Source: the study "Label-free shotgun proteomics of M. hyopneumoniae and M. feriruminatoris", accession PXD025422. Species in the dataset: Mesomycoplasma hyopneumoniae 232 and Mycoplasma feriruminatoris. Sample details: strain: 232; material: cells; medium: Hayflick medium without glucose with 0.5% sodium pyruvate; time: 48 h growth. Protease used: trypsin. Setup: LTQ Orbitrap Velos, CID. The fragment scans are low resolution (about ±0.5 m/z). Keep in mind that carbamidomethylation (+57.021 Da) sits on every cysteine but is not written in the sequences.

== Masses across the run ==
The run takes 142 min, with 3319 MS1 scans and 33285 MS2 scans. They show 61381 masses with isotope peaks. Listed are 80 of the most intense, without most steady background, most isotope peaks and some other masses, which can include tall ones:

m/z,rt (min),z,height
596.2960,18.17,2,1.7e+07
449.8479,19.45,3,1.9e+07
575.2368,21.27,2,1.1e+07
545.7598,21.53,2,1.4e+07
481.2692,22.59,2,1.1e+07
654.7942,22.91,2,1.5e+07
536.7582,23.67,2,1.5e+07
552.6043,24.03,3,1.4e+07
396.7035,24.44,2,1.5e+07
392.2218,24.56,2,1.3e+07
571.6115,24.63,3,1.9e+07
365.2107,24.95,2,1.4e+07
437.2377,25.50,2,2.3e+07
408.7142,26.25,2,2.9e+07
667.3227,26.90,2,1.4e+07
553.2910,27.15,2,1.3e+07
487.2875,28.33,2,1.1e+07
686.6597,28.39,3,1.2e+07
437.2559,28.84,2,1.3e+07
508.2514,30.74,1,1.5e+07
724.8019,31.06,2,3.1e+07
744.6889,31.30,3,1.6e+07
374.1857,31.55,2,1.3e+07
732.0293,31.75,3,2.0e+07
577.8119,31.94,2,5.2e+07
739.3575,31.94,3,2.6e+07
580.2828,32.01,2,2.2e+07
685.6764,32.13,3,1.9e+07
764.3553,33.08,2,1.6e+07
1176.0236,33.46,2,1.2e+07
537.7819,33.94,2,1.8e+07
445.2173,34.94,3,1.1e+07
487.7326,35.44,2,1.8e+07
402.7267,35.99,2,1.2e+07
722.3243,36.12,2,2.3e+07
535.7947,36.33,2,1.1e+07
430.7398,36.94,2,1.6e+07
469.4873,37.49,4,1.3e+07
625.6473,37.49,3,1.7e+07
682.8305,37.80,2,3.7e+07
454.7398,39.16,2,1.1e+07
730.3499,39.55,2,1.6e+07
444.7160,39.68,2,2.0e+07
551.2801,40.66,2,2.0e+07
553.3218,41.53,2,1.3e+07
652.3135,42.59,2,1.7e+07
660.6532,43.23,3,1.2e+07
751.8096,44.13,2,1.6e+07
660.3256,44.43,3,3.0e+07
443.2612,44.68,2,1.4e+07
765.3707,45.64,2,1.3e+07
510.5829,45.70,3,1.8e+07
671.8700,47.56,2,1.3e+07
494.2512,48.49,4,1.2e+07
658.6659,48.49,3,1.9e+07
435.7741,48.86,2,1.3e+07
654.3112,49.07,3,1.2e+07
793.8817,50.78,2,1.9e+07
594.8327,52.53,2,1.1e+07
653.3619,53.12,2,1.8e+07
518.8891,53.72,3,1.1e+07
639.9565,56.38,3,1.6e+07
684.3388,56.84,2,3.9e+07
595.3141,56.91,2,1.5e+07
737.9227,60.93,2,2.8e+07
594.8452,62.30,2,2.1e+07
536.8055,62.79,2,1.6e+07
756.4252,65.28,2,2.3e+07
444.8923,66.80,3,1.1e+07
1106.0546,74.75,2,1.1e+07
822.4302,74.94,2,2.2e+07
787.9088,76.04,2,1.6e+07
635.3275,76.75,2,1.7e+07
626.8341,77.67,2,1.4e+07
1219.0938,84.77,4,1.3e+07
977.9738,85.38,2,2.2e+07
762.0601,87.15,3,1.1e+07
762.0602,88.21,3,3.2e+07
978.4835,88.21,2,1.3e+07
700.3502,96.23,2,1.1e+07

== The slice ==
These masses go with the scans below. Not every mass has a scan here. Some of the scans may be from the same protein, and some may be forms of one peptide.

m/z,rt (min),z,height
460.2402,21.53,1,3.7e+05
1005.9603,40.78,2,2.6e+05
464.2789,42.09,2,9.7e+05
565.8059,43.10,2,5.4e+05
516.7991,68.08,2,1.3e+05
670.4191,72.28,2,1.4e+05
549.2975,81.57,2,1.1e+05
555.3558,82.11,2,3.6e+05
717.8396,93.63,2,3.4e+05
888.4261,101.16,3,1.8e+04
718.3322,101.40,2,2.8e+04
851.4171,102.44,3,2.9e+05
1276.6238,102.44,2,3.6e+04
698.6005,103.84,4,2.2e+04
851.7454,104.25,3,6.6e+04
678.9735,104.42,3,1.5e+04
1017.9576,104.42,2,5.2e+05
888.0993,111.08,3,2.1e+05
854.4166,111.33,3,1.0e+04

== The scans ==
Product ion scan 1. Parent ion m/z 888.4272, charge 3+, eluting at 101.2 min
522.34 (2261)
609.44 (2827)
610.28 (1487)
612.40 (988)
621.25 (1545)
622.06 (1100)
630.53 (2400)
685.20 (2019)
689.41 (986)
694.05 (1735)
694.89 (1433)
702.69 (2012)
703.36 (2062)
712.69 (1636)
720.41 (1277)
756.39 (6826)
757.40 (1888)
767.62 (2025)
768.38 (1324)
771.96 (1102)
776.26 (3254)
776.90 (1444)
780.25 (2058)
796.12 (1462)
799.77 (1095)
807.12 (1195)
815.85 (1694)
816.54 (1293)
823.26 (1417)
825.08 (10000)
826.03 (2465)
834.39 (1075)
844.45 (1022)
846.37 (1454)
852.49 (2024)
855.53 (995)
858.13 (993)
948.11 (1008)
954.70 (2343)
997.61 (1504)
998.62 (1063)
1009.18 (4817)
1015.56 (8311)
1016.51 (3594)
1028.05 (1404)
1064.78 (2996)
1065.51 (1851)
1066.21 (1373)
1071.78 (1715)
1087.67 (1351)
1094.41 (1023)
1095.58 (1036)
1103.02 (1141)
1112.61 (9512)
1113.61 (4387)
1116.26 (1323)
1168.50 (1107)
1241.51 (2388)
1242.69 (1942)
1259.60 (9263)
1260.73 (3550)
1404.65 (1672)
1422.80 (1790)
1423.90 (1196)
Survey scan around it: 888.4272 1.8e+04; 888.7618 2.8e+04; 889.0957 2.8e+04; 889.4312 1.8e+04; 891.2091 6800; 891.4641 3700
Peak labels:
609.44,y5
756.39,y6
997.61,y8
1259.60,y10
630.53,y10(2+)
1422.80,y11
825.08,y13(2+)
1015.56,b9
621.25,b11(2+)
1404.65,b12
954.70,b16(2+)
1028.05,b17(2+)
852.49,y7-NH3
612.40,b11-H2O(2+)
694.05,b12-H2O(2+)
522.34,y4 or b5
776.26,y12(2+) or b13(2+)
1071.78,b18(2+) or y17(2+)
1095.58,b10-NH3 or y9-NH3
1112.61,y9 or b10
610.28,y5 iso1
757.40,y6 iso1
998.62,y8 iso1
1016.51,b9 iso1
1260.73,y10 iso1
1423.90,y11 iso1
Best hit: TGHLIYSENPEYFN(+0.98)QIFSDFIK
Confidence: fair, 65%
Lower-ranked matches: TGHLIYSENPEYFNQ(+0.98)IFSDFIK [speculative, 15%]; TGHLIYSENPEYFNQ(+0.98)IFSDFLK [speculative, 15%]
Protein: Lipase-esterase (lip3, Q601F4, Mesomycoplasma hyopneumoniae)

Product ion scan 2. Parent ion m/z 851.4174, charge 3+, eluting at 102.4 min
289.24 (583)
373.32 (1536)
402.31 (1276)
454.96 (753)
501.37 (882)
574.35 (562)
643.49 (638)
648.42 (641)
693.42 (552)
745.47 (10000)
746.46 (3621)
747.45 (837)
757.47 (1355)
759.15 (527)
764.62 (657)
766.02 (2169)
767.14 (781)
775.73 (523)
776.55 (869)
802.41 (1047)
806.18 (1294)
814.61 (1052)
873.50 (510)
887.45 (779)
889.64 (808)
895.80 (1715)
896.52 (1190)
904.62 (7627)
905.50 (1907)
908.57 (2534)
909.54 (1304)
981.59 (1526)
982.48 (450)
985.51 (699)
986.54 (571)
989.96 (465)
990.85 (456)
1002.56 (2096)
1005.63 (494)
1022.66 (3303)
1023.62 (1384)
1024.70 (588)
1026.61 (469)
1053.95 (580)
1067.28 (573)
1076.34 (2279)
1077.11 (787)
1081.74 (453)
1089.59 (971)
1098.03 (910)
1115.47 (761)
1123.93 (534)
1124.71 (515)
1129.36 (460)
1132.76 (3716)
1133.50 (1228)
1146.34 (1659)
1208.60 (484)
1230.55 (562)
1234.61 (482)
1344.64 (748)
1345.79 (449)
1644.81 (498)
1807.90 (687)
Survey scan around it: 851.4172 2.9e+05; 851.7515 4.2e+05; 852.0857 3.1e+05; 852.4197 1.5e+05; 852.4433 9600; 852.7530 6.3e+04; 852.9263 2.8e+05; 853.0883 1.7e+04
Peak labels:
289.24,y2
402.31,y3
501.37,y4
648.42,y5
745.47,y6
373.32,y6(2+)
908.57,y7
454.96,y7(2+)
1022.66,y8
1208.60,y9
889.64,y14(2+)
989.96,y16(2+)
1053.95,y17(2+)
1098.03,y18(2+)
574.35,b5
1002.56,b9
1115.47,b10
1230.55,b11
1344.64,b12
766.02,b13(2+)
1644.81,b14
1807.90,b15
904.62,b15(2+)
1026.61,b17(2+)
1076.34,b18(2+)
1132.76,b19(2+)
1005.63,y8-NH3
643.49,b6-H2O
985.51,b9-NH3
1067.28,b18-H2O(2+)
746.46,y6 iso1
909.54,y7 iso1
1023.62,y8 iso1
1345.79,b12 iso1
Best hit: MINSQSNNILDNWNYPFVINR
Confidence: firm, 99%
Lower-ranked matches: none
Protein: Lipase-esterase (lip3, Q601F4, Mesomycoplasma hyopneumoniae)

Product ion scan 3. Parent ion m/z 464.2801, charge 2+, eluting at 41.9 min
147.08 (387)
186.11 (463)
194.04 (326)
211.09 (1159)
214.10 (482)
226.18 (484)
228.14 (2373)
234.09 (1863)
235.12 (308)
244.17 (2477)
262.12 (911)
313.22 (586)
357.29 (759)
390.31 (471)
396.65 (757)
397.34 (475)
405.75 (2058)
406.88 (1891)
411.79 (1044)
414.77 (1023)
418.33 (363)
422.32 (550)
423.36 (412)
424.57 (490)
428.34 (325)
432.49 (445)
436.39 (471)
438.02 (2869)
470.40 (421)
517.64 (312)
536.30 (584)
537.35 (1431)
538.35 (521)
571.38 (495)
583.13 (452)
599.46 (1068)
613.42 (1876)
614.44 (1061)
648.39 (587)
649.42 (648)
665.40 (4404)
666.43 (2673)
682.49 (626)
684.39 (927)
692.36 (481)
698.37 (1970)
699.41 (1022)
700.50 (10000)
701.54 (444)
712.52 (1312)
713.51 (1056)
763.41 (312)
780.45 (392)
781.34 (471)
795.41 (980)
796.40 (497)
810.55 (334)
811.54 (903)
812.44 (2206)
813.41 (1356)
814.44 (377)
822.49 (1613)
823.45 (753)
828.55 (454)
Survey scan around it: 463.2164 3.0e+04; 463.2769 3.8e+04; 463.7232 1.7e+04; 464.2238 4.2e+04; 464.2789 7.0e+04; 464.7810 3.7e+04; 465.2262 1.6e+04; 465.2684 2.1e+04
Peak labels:
147.08,y1
244.17,y2
357.29,y3
470.40,y4
599.46,y5
700.50,y6
828.55,y7
414.77,y7(2+)
228.14,b2
571.38,b5
684.39,b6
226.18,y2-H2O
682.49,y6-H2O
810.55,y7-H2O
211.09,b2-NH3
763.41,b7-H2O
701.54,y6 iso1
Best hit: VQTEIIPK
Confidence: firm, 99%
Lower-ranked matches: none
Protein: Lipase-esterase (lip3, Q601F4, Mesomycoplasma hyopneumoniae)

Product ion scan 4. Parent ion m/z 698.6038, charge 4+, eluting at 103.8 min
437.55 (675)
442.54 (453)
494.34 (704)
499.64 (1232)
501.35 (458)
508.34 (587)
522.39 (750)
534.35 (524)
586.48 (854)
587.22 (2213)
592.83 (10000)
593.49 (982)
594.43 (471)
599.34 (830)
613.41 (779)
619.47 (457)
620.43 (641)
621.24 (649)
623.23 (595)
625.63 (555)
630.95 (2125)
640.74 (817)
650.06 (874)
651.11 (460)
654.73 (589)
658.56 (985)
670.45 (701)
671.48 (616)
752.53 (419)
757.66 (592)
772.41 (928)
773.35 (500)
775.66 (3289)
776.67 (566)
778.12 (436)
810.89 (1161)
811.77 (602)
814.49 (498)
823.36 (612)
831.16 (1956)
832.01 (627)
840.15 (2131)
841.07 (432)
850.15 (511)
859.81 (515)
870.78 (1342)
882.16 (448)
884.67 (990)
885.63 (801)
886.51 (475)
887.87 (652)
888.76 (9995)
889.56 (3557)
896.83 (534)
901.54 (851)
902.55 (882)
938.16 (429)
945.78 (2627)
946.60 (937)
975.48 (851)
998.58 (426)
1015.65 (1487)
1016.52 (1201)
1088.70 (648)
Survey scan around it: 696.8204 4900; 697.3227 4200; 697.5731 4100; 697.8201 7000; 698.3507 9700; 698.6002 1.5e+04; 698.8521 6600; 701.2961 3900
Peak labels:
884.67,y7
775.66,y12(2+)
840.15,y13(2+)
888.76,y14(2+)
592.83,y14(3+)
945.78,y15(2+)
630.95,y15(3+)
522.39,b5
772.41,b7
901.54,b8
1015.65,b9
831.16,y13-H2O(2+)
998.58,b9-NH3
773.35,b7 iso1
1016.52,b9 iso1
Best hit: TGHLIYSENPEYFNQIFSDFIKK isolated at M+1
Confidence: tentative, 50%
Lower-ranked matches: TGHLIYSENPEYFNQIFSDFLKK isolated at M+1 [tentative, 50%]
Leucine and isoleucine cannot be told apart here.
Protein: Lipase-esterase (lip3, Q601F4, Mesomycoplasma hyopneumoniae)

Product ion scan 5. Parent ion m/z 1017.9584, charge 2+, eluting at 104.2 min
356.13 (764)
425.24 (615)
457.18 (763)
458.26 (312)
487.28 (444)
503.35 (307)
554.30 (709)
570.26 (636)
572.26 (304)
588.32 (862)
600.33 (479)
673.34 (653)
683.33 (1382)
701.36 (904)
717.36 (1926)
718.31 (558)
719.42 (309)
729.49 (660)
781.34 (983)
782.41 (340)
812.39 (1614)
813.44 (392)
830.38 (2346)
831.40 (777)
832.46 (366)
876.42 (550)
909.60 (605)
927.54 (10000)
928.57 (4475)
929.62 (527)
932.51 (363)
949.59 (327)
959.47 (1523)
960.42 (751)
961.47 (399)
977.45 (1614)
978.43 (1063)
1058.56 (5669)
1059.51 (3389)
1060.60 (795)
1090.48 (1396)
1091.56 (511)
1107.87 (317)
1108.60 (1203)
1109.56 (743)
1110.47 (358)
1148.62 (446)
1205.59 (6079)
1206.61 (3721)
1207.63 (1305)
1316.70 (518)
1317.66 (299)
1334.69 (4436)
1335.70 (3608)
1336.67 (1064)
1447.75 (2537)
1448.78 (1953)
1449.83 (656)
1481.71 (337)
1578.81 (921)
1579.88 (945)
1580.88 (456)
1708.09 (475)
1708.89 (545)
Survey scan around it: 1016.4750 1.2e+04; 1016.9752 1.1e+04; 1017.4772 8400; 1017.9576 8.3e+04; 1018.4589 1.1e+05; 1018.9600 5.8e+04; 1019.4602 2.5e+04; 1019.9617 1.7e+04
Peak labels:
425.24,y3
554.30,y4
717.36,y5
927.54,y7
1058.56,y8
1205.59,y9
1334.69,y10
1447.75,y11
1578.81,y12
457.18,b4
588.32,b5
701.36,b6
977.45,b8
1108.60,b9
1481.71,b12
909.60,y7-H2O
1316.70,y10-H2O
570.26,b5-H2O
683.33,b6-H2O
812.39,b7-H2O
959.47,b8-H2O
1090.48,b9-H2O
673.34,a6
949.59,a8
830.38,b7 or y6
458.26,b4 iso1
718.31,y5 iso1
928.57,y7 iso1
960.42,b8-H2O iso1
978.43,b8 iso1
1059.51,y8 iso1
1091.56,b9-H2O iso1
1109.56,b9 iso1
1206.61,y9 iso1
1335.70,y10 iso1
1448.78,y11 iso1
1579.88,y12 iso1
Best hit: TPEEMLEFMPIYEYDK
Confidence: firm, 99%
Lower-ranked matches: none
Protein: Lipase-esterase (lip3, Q601F4, Mesomycoplasma hyopneumoniae)

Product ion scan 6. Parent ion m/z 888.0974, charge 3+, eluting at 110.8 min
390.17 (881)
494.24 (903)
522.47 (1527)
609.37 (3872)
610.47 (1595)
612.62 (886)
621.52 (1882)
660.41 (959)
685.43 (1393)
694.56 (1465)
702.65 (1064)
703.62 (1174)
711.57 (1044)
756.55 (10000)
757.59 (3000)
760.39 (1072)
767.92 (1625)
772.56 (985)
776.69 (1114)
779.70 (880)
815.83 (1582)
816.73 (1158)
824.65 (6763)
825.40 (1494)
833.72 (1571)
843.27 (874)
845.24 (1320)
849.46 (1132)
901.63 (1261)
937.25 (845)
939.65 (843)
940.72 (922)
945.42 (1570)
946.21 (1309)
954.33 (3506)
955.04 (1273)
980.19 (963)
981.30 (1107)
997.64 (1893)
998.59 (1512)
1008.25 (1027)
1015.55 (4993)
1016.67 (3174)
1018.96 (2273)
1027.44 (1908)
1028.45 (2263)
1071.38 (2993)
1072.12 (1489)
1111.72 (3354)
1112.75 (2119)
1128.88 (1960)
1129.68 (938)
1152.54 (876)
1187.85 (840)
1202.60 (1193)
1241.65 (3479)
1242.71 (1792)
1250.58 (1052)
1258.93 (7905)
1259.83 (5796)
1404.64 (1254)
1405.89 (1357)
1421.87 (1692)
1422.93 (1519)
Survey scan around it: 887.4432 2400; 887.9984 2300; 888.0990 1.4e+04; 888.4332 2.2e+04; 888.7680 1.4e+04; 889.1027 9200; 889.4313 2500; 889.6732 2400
Peak labels:
609.37,y5
756.55,y6
997.64,y8
1111.72,y9
1421.87,y11
711.57,y11(2+)
824.65,y13(2+)
685.43,b6
772.56,b7
901.63,b8
1015.55,b9
1241.65,b11
621.52,b11(2+)
1404.64,b12
776.69,b13(2+)
833.72,b14(2+)
954.33,b16(2+)
1128.88,b19(2+)
612.62,b11-H2O(2+)
522.47,y4 or b5
1071.38,y17(2+) or b18(2+)
1258.93,b21(2+) or y10
610.47,y5 iso1
757.59,y6 iso1
1016.67,b9 iso1
1242.71,b11 iso1
1422.93,y11 iso1
Best hit: TGHLIYSENPEYFNQIFSDFIK
Confidence: fair, 70%
Lower-ranked matches: TGHLIYSENPEYFNQIFSDFLK [speculative, 30%]
Leucine and isoleucine cannot be told apart here.
Protein: Lipase-esterase (lip3, Q601F4, Mesomycoplasma hyopneumoniae)

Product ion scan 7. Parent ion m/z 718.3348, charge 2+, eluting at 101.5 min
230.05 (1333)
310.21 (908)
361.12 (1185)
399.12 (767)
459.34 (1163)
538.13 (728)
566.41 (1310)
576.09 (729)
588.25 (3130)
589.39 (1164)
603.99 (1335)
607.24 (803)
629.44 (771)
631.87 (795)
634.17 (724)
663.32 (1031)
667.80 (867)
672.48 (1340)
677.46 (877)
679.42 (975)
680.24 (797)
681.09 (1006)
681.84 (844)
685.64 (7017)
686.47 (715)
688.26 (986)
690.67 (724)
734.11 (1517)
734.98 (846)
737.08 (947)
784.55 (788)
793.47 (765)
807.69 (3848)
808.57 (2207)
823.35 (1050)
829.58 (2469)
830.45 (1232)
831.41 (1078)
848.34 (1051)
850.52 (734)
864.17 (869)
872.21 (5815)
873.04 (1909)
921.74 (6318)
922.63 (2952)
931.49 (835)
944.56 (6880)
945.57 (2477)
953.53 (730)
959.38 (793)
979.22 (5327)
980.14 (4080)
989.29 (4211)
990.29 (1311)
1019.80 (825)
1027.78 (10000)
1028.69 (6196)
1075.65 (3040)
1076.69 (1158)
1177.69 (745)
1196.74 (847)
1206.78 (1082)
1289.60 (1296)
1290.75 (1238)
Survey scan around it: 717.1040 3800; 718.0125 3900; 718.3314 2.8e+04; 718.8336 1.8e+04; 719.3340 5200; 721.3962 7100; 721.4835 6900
Peak labels:
459.34,y4
588.25,y5
829.58,y7
944.56,y8
1075.65,y9
1206.78,y10
603.99,y10(2+)
230.05,b2
361.12,b3
607.24,b5
848.34,b7
1289.60,b11
959.38,b8-H2O
589.39,y5 iso1
945.57,y8 iso1
1076.69,y9 iso1
1290.75,b11 iso1
Best hit: NN(+0.98)MMDQIEQALK
Confidence: tentative, 55%
Lower-ranked matches: N(+0.98)NMMDQIEQALK [tentative, 40%]
These differ only in where the modification sits.
Protein: Lipase-esterase (lip3, Q601F4, Mesomycoplasma hyopneumoniae)

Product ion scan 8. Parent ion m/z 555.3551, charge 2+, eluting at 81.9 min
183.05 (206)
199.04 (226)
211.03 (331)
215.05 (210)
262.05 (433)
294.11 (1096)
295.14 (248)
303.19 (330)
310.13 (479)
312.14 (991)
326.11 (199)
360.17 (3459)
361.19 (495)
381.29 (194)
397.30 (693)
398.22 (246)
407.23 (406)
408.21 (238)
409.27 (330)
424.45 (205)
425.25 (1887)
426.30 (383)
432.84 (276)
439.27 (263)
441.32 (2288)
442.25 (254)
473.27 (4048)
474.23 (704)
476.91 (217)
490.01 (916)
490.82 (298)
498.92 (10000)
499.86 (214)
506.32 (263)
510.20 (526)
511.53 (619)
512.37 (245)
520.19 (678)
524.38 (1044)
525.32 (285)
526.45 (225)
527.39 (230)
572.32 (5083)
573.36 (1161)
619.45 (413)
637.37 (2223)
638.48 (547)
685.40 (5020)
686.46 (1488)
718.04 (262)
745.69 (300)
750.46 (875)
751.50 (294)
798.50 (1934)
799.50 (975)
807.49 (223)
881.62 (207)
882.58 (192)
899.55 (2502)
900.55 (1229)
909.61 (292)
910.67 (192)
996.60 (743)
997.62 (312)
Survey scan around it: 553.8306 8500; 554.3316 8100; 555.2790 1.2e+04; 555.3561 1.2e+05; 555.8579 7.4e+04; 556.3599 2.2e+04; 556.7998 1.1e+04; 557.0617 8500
Peak labels:
303.19,y2
360.17,y3
473.27,y4
572.32,y5
685.40,y6
798.50,y7
899.55,y8
996.60,y9
498.92,y9(2+)
211.03,b2
312.14,b3
425.25,b4
637.37,b6
750.46,b7
807.49,b8
881.62,y8-H2O
441.32,y8-H2O(2+)
490.01,y9-H2O(2+)
294.11,b3-H2O
407.23,b4-H2O
619.45,b6-H2O
183.05,a2
397.30,a4
361.19,y3 iso1
426.30,b4 iso1
474.23,y4 iso1
573.36,y5 iso1
638.48,b6 iso1
686.46,y6 iso1
751.50,b7 iso1
799.50,y7 iso1
900.55,y8 iso1
997.62,y9 iso1
Best hit: IPTLLVLGQR
Confidence: firm, 99%
Lower-ranked matches: none
Protein: Lipase-esterase (lip3, Q601F4, Mesomycoplasma hyopneumoniae)

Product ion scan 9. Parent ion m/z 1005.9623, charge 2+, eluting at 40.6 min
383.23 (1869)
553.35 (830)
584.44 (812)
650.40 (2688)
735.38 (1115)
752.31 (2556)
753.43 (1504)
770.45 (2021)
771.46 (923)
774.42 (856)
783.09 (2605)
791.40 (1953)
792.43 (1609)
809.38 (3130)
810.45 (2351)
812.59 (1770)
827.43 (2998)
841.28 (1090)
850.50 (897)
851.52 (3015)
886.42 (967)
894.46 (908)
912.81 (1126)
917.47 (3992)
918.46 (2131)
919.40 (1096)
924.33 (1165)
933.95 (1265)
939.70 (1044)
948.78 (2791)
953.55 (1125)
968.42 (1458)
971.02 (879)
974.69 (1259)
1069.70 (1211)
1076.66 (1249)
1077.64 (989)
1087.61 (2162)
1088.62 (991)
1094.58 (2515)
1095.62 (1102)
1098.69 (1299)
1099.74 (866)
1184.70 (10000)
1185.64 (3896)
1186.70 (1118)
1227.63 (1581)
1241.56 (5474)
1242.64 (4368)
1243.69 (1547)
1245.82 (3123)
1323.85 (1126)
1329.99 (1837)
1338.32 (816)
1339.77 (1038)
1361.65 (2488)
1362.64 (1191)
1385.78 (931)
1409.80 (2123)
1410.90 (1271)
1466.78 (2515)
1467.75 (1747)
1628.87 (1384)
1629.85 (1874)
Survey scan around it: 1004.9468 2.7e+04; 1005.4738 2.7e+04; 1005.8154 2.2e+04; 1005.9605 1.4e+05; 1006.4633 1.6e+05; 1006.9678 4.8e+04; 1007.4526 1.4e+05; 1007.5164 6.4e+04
Peak labels: none
Best hit: no reliable match

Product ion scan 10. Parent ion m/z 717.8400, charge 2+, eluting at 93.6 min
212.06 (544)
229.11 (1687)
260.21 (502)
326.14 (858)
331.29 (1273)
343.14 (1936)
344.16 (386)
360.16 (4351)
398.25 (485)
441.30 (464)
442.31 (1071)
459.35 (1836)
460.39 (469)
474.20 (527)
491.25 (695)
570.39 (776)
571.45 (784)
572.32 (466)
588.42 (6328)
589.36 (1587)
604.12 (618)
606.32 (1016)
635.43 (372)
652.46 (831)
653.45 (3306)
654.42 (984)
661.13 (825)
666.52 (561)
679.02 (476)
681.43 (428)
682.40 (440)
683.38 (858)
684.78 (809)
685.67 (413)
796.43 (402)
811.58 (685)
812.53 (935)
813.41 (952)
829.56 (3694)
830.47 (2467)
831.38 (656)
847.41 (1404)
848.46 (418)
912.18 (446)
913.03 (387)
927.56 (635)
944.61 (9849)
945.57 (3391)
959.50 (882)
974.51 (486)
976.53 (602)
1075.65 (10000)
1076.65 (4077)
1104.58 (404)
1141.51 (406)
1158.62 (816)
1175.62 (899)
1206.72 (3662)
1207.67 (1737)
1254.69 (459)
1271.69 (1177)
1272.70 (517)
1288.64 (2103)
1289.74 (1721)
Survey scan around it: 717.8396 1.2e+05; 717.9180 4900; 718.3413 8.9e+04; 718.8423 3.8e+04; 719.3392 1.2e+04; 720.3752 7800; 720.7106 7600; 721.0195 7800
Peak labels:
260.21,y2
331.29,y3
459.35,y4
588.42,y5
829.56,y7
944.61,y8
1075.65,y9
1206.72,y10
661.13,y11(2+)
229.11,b2
360.16,b3
491.25,b4
606.32,b5
847.41,b7
976.53,b8
1104.58,b9
1175.62,b10
1288.64,b11
441.30,y4-H2O
442.31,y4-NH3
570.39,y5-H2O
571.45,y5-NH3
811.58,y7-H2O
812.53,y7-NH3
927.56,y8-NH3
212.06,b2-NH3
343.14,b3-NH3
474.20,b4-NH3
959.50,b8-NH3
1158.62,b10-NH3
1271.69,b11-NH3
460.39,y4 iso1
589.36,y5 iso1
830.47,y7 iso1
848.46,b7 iso1
945.57,y8 iso1
1076.65,y9 iso1
1207.67,y10 iso1
1272.70,b11-NH3 iso1
1289.74,b11 iso1
Best hit: NNMMDQIEQALK
Confidence: firm, 99%
Lower-ranked matches: none
Protein: Lipase-esterase (lip3, Q601F4, Mesomycoplasma hyopneumoniae)

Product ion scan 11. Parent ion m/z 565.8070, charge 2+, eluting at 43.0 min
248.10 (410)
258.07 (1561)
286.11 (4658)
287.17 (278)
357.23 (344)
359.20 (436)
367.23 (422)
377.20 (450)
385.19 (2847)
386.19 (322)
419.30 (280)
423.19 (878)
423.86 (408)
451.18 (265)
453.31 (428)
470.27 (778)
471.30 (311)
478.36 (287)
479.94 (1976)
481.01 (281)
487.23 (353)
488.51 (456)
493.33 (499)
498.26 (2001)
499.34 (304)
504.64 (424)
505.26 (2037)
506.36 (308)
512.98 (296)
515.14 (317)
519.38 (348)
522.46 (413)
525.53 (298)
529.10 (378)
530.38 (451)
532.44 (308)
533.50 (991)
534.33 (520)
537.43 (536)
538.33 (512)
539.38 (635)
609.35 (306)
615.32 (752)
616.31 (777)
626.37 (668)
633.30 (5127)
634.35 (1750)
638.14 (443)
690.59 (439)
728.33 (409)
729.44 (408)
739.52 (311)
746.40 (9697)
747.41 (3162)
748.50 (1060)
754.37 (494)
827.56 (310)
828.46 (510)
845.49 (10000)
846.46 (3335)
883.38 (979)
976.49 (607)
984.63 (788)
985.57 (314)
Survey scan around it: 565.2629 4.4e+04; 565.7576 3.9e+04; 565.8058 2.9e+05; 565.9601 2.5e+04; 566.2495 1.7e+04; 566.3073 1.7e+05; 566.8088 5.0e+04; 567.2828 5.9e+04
Peak labels:
248.10,y2
377.20,y3
505.26,y4
633.30,y5
746.40,y6
845.49,y7
423.19,y7(2+)
479.94,y8(2+)
286.11,b3
385.19,b4
498.26,b5
626.37,b6
754.37,b7
883.38,b8
984.63,b9
359.20,y3-H2O
487.23,y4-H2O
615.32,y5-H2O
616.31,y5-NH3
728.33,y6-H2O
828.46,y7-NH3
367.23,b4-H2O
609.35,b6-NH3
258.07,a3
357.23,a4
470.27,a5
386.19,b4 iso1
499.34,b5 iso1
506.36,y4 iso1
634.35,y5 iso1
747.41,y6 iso1
846.46,y7 iso1
985.57,b9 iso1
Best hit: DGIVLQQETK
Confidence: firm, 99%
Lower-ranked matches: none
Protein: Lipase-esterase (lip3, Q601F4, Mesomycoplasma hyopneumoniae)

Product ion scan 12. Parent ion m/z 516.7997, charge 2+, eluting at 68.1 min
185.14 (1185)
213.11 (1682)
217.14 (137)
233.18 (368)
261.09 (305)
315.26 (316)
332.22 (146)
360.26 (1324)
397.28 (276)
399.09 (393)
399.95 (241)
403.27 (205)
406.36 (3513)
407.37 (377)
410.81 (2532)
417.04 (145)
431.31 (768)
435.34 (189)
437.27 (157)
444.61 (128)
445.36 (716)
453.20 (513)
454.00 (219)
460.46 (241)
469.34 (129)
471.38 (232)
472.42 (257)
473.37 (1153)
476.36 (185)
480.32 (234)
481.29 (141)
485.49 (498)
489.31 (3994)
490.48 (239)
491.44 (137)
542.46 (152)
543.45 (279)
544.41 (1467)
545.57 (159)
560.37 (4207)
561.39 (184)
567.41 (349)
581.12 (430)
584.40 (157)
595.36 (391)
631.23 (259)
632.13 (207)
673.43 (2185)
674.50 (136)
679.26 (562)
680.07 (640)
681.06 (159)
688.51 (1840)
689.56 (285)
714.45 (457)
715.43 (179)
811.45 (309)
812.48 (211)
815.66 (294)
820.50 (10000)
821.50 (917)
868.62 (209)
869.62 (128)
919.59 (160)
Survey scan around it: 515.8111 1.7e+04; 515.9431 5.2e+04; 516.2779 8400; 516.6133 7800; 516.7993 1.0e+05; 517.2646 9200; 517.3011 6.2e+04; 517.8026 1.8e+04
Peak labels:
261.09,y2
489.31,y4
560.37,y5
673.43,y6
820.50,y7
410.81,y7(2+)
460.46,y8(2+)
213.11,b2
360.26,b3
473.37,b4
544.41,b5
868.62,b8-H2O
185.14,a2
445.36,a4
490.48,y4 iso1
545.57,b5 iso1
561.39,y5 iso1
674.50,y6 iso1
821.50,y7 iso1
869.62,b8-H2O iso1
Best hit: IVFIAPMNK
Confidence: firm, 99%
Lower-ranked matches: none
Protein: Lipase-esterase (lip3, Q601F4, Mesomycoplasma hyopneumoniae)

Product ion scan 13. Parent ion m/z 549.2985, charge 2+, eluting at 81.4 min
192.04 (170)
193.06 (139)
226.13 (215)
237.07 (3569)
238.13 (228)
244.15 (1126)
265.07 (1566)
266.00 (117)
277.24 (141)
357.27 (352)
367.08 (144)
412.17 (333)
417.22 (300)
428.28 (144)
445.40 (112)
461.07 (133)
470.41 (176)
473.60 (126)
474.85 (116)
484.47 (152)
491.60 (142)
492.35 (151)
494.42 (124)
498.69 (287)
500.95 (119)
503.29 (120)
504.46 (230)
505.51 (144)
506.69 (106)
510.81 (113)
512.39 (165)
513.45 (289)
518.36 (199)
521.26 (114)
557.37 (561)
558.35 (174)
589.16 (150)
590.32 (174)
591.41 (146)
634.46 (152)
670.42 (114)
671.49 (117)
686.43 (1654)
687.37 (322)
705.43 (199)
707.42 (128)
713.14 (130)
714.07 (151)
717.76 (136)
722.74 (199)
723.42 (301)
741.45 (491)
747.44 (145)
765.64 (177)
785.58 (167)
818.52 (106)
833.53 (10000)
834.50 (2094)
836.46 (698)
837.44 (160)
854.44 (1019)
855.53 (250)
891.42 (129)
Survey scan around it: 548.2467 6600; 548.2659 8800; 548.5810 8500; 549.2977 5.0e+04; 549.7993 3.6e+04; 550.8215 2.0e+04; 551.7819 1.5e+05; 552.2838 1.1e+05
Peak labels:
244.15,y2
357.27,y3
557.37,y5
686.43,y6
833.53,y7
417.22,y7(2+)
498.69,y8(2+)
265.07,b2
412.17,b3
741.45,b6
854.44,b7
226.13,y2-H2O
723.42,b6-H2O
836.46,b7-H2O
237.07,a2
558.35,y5 iso1
687.37,y6 iso1
834.50,y7 iso1
837.44,b7-H2O iso1
855.53,b7 iso1
Best hit: TYFESLIPK
Confidence: firm, 99%
Lower-ranked matches: none
Protein: Lipase-esterase (lip3, Q601F4, Mesomycoplasma hyopneumoniae)

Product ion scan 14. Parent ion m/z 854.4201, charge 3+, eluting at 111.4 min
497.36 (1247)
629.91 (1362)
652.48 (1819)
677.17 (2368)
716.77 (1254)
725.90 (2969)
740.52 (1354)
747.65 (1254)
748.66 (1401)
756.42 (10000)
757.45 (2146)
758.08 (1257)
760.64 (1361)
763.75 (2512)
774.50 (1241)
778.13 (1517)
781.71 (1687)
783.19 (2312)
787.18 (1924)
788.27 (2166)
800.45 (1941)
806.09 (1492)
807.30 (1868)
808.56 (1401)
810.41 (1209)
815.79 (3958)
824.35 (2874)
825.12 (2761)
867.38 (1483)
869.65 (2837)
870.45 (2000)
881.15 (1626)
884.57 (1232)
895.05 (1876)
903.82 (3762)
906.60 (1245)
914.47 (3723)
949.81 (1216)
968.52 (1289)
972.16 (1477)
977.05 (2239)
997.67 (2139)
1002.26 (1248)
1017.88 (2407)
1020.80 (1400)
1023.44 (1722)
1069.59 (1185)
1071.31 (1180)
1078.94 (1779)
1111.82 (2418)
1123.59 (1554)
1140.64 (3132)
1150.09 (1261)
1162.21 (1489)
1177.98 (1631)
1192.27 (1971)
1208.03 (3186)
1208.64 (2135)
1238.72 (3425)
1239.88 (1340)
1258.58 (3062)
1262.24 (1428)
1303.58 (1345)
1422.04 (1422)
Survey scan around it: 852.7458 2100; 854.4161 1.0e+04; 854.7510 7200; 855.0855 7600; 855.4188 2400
Peak labels:
756.42,y6
869.65,y7
997.67,y8
1111.82,y9
1258.58,y10
629.91,y10(2+)
824.35,y13(2+)
1071.31,y17(2+)
800.45,b7
914.47,b8
1140.64,b10
1303.58,b11
652.48,b11(2+)
725.90,b12(2+)
783.19,b13(2+)
903.82,b15(2+)
977.05,b16(2+)
1020.80,b17(2+)
1208.03,b20(2+)
757.45,y6 iso1
870.45,y7 iso1
Best hit: GHLIYSENPEYFNQIFSDFIK
Confidence: tentative, 50%
Lower-ranked matches: GHLIYSENPEYFNQIFSDFLK [tentative, 50%]
Leucine and isoleucine cannot be told apart here.
Protein: Lipase-esterase (lip3, Q601F4, Mesomycoplasma hyopneumoniae)

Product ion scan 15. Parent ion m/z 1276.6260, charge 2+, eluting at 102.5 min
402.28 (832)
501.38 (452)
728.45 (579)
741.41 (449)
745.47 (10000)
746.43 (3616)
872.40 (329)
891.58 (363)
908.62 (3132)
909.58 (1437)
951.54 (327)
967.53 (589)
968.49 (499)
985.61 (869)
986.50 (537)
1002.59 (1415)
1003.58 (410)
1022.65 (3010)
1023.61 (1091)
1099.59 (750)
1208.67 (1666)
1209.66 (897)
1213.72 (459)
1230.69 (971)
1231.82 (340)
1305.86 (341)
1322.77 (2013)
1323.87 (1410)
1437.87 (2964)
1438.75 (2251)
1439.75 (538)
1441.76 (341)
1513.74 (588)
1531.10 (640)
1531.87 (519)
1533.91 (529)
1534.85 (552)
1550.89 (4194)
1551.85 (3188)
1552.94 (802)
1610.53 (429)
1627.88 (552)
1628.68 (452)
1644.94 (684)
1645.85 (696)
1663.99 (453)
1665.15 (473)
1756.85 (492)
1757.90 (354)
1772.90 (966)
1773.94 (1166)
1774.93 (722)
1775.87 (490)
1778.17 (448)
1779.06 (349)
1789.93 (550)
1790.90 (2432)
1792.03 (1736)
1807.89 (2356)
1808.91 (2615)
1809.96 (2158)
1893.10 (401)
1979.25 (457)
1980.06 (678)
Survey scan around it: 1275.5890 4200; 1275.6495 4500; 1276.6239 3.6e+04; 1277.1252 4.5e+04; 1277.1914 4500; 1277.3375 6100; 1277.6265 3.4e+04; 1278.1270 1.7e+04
Same neutral mass as scan 2, at another charge and at about the same time. Shared peaks include scan 2's b14, b15, y3, y4, y6, y7, y8 and y9.
Peak labels:
402.28,y3
501.38,y4
745.47,y6
908.62,y7
1022.65,y8
1208.67,y9
1322.77,y10
1437.87,y11
1550.89,y12
1663.99,y13
1002.59,b9
1230.69,b11
1644.94,b14
1807.89,b15
728.45,y6-NH3
891.58,y7-NH3
1305.86,y10-NH3
1533.91,y12-NH3
872.40,b8-NH3
985.61,b9-NH3
1213.72,b11-NH3
1513.74,b13-NH3
1627.88,b14-NH3
1789.93,b15-H2O
1790.90,b15-NH3
746.43,y6 iso1
909.58,y7 iso1
986.50,b9-NH3 iso1
1003.58,b9 iso1
1023.61,y8 iso1
1209.66,y9 iso1
1231.82,b11 iso1
1323.87,y10 iso1
1438.75,y11 iso1
1534.85,y12-NH3 iso1
1551.85,y12 iso1
1628.68,b14-NH3 iso1
1665.15,y13 iso1
1792.03,b15-NH3 iso1
1808.91,b15 iso1
Best hit: MINSQSNNILDNWNYPFVINR
Confidence: firm, 99%
Lower-ranked matches: none
Protein: Lipase-esterase (lip3, Q601F4, Mesomycoplasma hyopneumoniae)

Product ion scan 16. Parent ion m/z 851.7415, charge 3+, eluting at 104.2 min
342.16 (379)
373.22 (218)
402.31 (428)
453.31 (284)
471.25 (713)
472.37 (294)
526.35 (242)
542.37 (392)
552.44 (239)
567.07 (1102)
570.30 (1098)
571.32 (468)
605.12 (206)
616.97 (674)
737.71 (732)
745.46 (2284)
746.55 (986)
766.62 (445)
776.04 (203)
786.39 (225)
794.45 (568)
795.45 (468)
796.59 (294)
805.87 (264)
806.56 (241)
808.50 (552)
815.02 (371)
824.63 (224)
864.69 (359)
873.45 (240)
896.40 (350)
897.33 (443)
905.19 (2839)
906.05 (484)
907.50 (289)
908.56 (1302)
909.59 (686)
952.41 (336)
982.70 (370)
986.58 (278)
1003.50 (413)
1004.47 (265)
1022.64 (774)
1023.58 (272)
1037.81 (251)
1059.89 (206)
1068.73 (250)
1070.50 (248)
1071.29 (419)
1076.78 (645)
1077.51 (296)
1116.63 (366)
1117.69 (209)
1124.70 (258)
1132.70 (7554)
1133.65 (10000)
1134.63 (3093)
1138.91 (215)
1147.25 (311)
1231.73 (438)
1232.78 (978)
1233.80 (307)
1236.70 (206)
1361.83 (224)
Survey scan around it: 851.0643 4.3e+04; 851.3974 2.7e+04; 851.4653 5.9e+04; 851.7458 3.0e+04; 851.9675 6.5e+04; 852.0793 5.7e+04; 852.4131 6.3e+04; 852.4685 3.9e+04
Peak labels:
402.31,y3
745.46,y6
908.56,y7
1022.64,y8
776.04,y12(2+)
1003.50,b9
1116.63,b10
1231.73,b11
905.19,b15(2+)
1132.70,b19(2+)
342.16,b3-H2O
746.55,y6 iso1
909.59,y7 iso1
1004.47,b9 iso1
1023.58,y8 iso1
1117.69,b10 iso1
Best hit: MIN(+0.98)SQSNNILDNWNYPFVINR
Confidence: speculative, 25%
Lower-ranked matches: MINSQSNN(+0.98)ILDNWNYPFVINR [speculative, 25%]; MINSQSN(+0.98)NILDNWNYPFVINR [speculative, 25%]; MINSQ(+0.98)SNNILDNWNYPFVINR [speculative, 10%]
These differ only in where the modification sits.
Protein: Lipase-esterase (lip3, Q601F4, Mesomycoplasma hyopneumoniae)

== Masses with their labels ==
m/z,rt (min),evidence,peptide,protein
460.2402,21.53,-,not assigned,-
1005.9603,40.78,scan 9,not assigned,-
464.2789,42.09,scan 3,VQTEIIPK,lip3
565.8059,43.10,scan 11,DGIVLQQETK,lip3
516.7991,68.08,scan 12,IVFIAPMNK,lip3
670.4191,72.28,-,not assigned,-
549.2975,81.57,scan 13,TYFESLIPK,lip3
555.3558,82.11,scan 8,IPTLLVLGQR,lip3
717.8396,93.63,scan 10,NNMMDQIEQALK,lip3
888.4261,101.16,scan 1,TGHLIYSENPEYFN(+0.98)QIFSDFIK (site uncertain),lip3
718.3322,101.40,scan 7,NN(+0.98)MMDQIEQALK (site uncertain),lip3
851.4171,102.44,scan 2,MINSQSNNILDNWNYPFVINR,lip3
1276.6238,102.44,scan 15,MINSQSNNILDNWNYPFVINR,lip3
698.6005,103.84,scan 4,TGHLIYSENPEYFNQIFSDFIKK isolated at M+1 (I or L uncertain),lip3
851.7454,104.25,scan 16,MIN(+0.98)SQSNNILDNWNYPFVINR (site uncertain),lip3
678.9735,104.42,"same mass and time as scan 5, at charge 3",TPEEMLEFMPIYEYDK,lip3
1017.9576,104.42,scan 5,TPEEMLEFMPIYEYDK,lip3
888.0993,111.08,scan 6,TGHLIYSENPEYFNQIFSDFIK (I or L uncertain),lip3
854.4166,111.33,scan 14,GHLIYSENPEYFNQIFSDFIK (I or L uncertain),lip3

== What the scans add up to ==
- Scans 1, 2, 3, 4, 5, 6, 7, 8, 10, 11, 12, 13, 14, 15 and 16: 11 peptides of Lipase-esterase (lip3, Q601F4, Mesomycoplasma hyopneumoniae). These scans cover residues 1-21, 122-130, 147-162, 198-209 and 213-272 of its 274 residues.